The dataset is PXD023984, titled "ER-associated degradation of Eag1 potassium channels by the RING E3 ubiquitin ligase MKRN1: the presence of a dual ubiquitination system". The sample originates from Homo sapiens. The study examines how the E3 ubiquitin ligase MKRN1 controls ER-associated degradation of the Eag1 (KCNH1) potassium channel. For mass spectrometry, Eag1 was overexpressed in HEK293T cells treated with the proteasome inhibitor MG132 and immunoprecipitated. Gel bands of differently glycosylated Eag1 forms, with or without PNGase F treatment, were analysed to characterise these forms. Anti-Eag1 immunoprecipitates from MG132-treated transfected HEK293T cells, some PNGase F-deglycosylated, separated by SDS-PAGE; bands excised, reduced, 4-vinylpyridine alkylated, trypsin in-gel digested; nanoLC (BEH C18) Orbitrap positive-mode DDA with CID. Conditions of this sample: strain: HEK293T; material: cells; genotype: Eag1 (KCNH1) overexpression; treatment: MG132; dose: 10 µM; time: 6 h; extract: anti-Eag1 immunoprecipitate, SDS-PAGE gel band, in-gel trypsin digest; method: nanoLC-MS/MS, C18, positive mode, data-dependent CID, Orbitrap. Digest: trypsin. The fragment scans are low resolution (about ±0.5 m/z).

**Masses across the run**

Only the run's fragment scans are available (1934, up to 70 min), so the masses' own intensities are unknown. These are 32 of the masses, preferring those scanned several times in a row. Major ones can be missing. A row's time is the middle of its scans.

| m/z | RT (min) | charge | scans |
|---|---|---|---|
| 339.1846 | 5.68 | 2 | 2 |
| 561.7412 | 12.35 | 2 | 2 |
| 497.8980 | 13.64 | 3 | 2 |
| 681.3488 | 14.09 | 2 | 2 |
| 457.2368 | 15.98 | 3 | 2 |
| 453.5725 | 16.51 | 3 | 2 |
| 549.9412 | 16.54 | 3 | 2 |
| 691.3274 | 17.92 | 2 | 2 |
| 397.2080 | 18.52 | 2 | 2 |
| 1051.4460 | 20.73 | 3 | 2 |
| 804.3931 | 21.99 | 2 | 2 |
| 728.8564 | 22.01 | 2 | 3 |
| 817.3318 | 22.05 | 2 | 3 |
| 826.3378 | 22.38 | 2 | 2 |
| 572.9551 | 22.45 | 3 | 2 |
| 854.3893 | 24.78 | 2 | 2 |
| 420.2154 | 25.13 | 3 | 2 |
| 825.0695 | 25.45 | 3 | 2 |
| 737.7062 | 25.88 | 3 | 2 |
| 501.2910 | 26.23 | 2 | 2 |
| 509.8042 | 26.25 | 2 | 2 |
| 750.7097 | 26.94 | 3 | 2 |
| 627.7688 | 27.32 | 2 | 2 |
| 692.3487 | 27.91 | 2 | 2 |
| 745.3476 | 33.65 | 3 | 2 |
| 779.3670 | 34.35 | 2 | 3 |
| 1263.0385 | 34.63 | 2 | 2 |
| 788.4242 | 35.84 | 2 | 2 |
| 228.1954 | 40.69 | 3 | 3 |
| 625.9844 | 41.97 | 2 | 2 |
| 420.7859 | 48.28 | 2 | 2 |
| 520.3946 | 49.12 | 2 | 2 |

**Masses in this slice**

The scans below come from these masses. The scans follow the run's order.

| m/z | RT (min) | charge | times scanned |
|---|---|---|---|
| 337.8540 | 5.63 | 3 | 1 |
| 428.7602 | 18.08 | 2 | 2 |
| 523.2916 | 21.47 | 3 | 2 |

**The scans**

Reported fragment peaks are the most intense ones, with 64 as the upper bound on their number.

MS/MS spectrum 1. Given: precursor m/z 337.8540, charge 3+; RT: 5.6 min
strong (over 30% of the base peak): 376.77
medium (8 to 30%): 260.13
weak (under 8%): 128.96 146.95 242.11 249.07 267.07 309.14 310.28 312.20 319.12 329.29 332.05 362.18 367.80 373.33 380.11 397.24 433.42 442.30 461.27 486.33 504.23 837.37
Peak annotations: 260.13 [y2 +IK]; 504.23 [y4 +ED]; 373.33 [y6²⁺ +LK]; 267.07 [b2 +HE]; 380.11 [b3 +L]; 376.77 [b6²⁺ +KED]; 433.42 [b7²⁺ +I]; 128.96 [y1-H2O]; 242.11 [y2-H2O]; 310.28 [b5-H2O²⁺]; 367.80 [b6-H2O²⁺]
Candidate sequences:
1) HELKEDIK (very high)

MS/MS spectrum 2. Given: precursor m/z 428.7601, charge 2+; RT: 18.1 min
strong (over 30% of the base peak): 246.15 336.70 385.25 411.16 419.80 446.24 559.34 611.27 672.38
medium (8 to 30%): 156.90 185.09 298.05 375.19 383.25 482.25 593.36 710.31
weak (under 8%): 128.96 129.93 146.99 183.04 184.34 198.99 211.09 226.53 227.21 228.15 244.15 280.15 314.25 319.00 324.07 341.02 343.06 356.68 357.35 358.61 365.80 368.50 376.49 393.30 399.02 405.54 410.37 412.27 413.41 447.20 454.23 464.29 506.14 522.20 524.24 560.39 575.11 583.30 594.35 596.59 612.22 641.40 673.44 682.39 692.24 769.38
Peak annotations: 146.99 [y1 +K]; 246.15 [y2 +V]; 375.19 [y3 +E]; 446.24 [y4 +A]; 559.34 [y5 +L]; 672.38 [y6 +I]; 336.70 [y6²⁺]; 769.38 [y7 +P]; 385.25 [y7²⁺]; 185.09 [b2 +SP]; 298.05 [b3 +I]; 411.16 [b4 +L]; 482.25 [b5 +A]; 611.27 [b6 +E]; 710.31 [b7 +V]; 128.96 [y1-H2O]; 228.15 [y2-H2O]; 393.30 [b4-H2O]; 464.29 [b5-H2O]; 593.36 [b6-H2O]; 156.90 [a2]; 383.25 [a4]; 583.30 [a6]; 419.80 [p-H2O²⁺]; 412.27 [b4 isotope]; 447.20 [y4 isotope]; 560.39 [y5 isotope]; 594.35 [b6-H2O isotope]; 612.22 [b6 isotope]; 673.44 [y6 isotope]
Candidate sequences:
1) SPILAEVK (very high)

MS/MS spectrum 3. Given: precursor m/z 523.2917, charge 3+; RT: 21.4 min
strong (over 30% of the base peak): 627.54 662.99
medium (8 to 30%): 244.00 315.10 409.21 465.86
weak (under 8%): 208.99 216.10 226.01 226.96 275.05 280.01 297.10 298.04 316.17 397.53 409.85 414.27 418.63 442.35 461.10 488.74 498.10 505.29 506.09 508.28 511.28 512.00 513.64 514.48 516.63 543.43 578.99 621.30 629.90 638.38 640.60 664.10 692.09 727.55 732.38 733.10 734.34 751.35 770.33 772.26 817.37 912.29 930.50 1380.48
Peak annotations: 508.28 [y4]; 817.37 [y7 +PPD]; 409.21 [y7²⁺]; 930.50 [y8 +L]; 465.86 [y8²⁺]; 627.54 [y11²⁺ +PLI]; 418.63 [y11³⁺]; 662.99 [y12²⁺ +A]; 442.35 [y12³⁺]; 244.00 [b2 +NE]; 315.10 [b3 +A]; 638.38 [b6 +PLI]; 751.35 [b7 +L]; 226.01 [b2-H2O]
Candidate sequences:
1) NEAPLILPPDHPVR (very high)

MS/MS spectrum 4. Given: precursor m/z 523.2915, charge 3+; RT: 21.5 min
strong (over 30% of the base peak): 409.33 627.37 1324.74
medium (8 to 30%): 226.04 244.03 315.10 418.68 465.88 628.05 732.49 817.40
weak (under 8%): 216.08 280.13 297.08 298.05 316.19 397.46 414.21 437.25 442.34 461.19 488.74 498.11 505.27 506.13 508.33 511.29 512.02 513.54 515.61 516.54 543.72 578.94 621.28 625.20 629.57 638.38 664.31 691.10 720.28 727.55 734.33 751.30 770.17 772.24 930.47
The same precursor as scan 3 and at about the same time. Recurring here: that scan's y4, y7, y7²⁺, y8, y8²⁺, y11²⁺, y11³⁺ and y12³⁺.
Peak annotations: 508.33 [y4]; 817.40 [y7 +PPD]; 409.33 [y7²⁺]; 930.47 [y8 +L]; 465.88 [y8²⁺]; 578.94 [y10²⁺ +LI]; 627.37 [y11²⁺ +P]; 418.68 [y11³⁺]; 1324.74 [y12 +A]; 442.34 [y12³⁺]; 244.03 [b2 +NE]; 315.10 [b3 +A]; 638.38 [b6 +PLI]; 751.30 [b7 +L]; 226.04 [b2-H2O]; 298.05 [b3-NH3]; 734.33 [b7-NH3]; 216.08 [a2]
Candidate sequences:
1) NEAPLILPPDHPVR (very high)

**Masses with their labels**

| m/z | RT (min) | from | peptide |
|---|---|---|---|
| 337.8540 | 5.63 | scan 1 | HELKEDIK |
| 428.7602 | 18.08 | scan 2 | SPILAEVK |
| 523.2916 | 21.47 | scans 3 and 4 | NEAPLILPPDHPVR |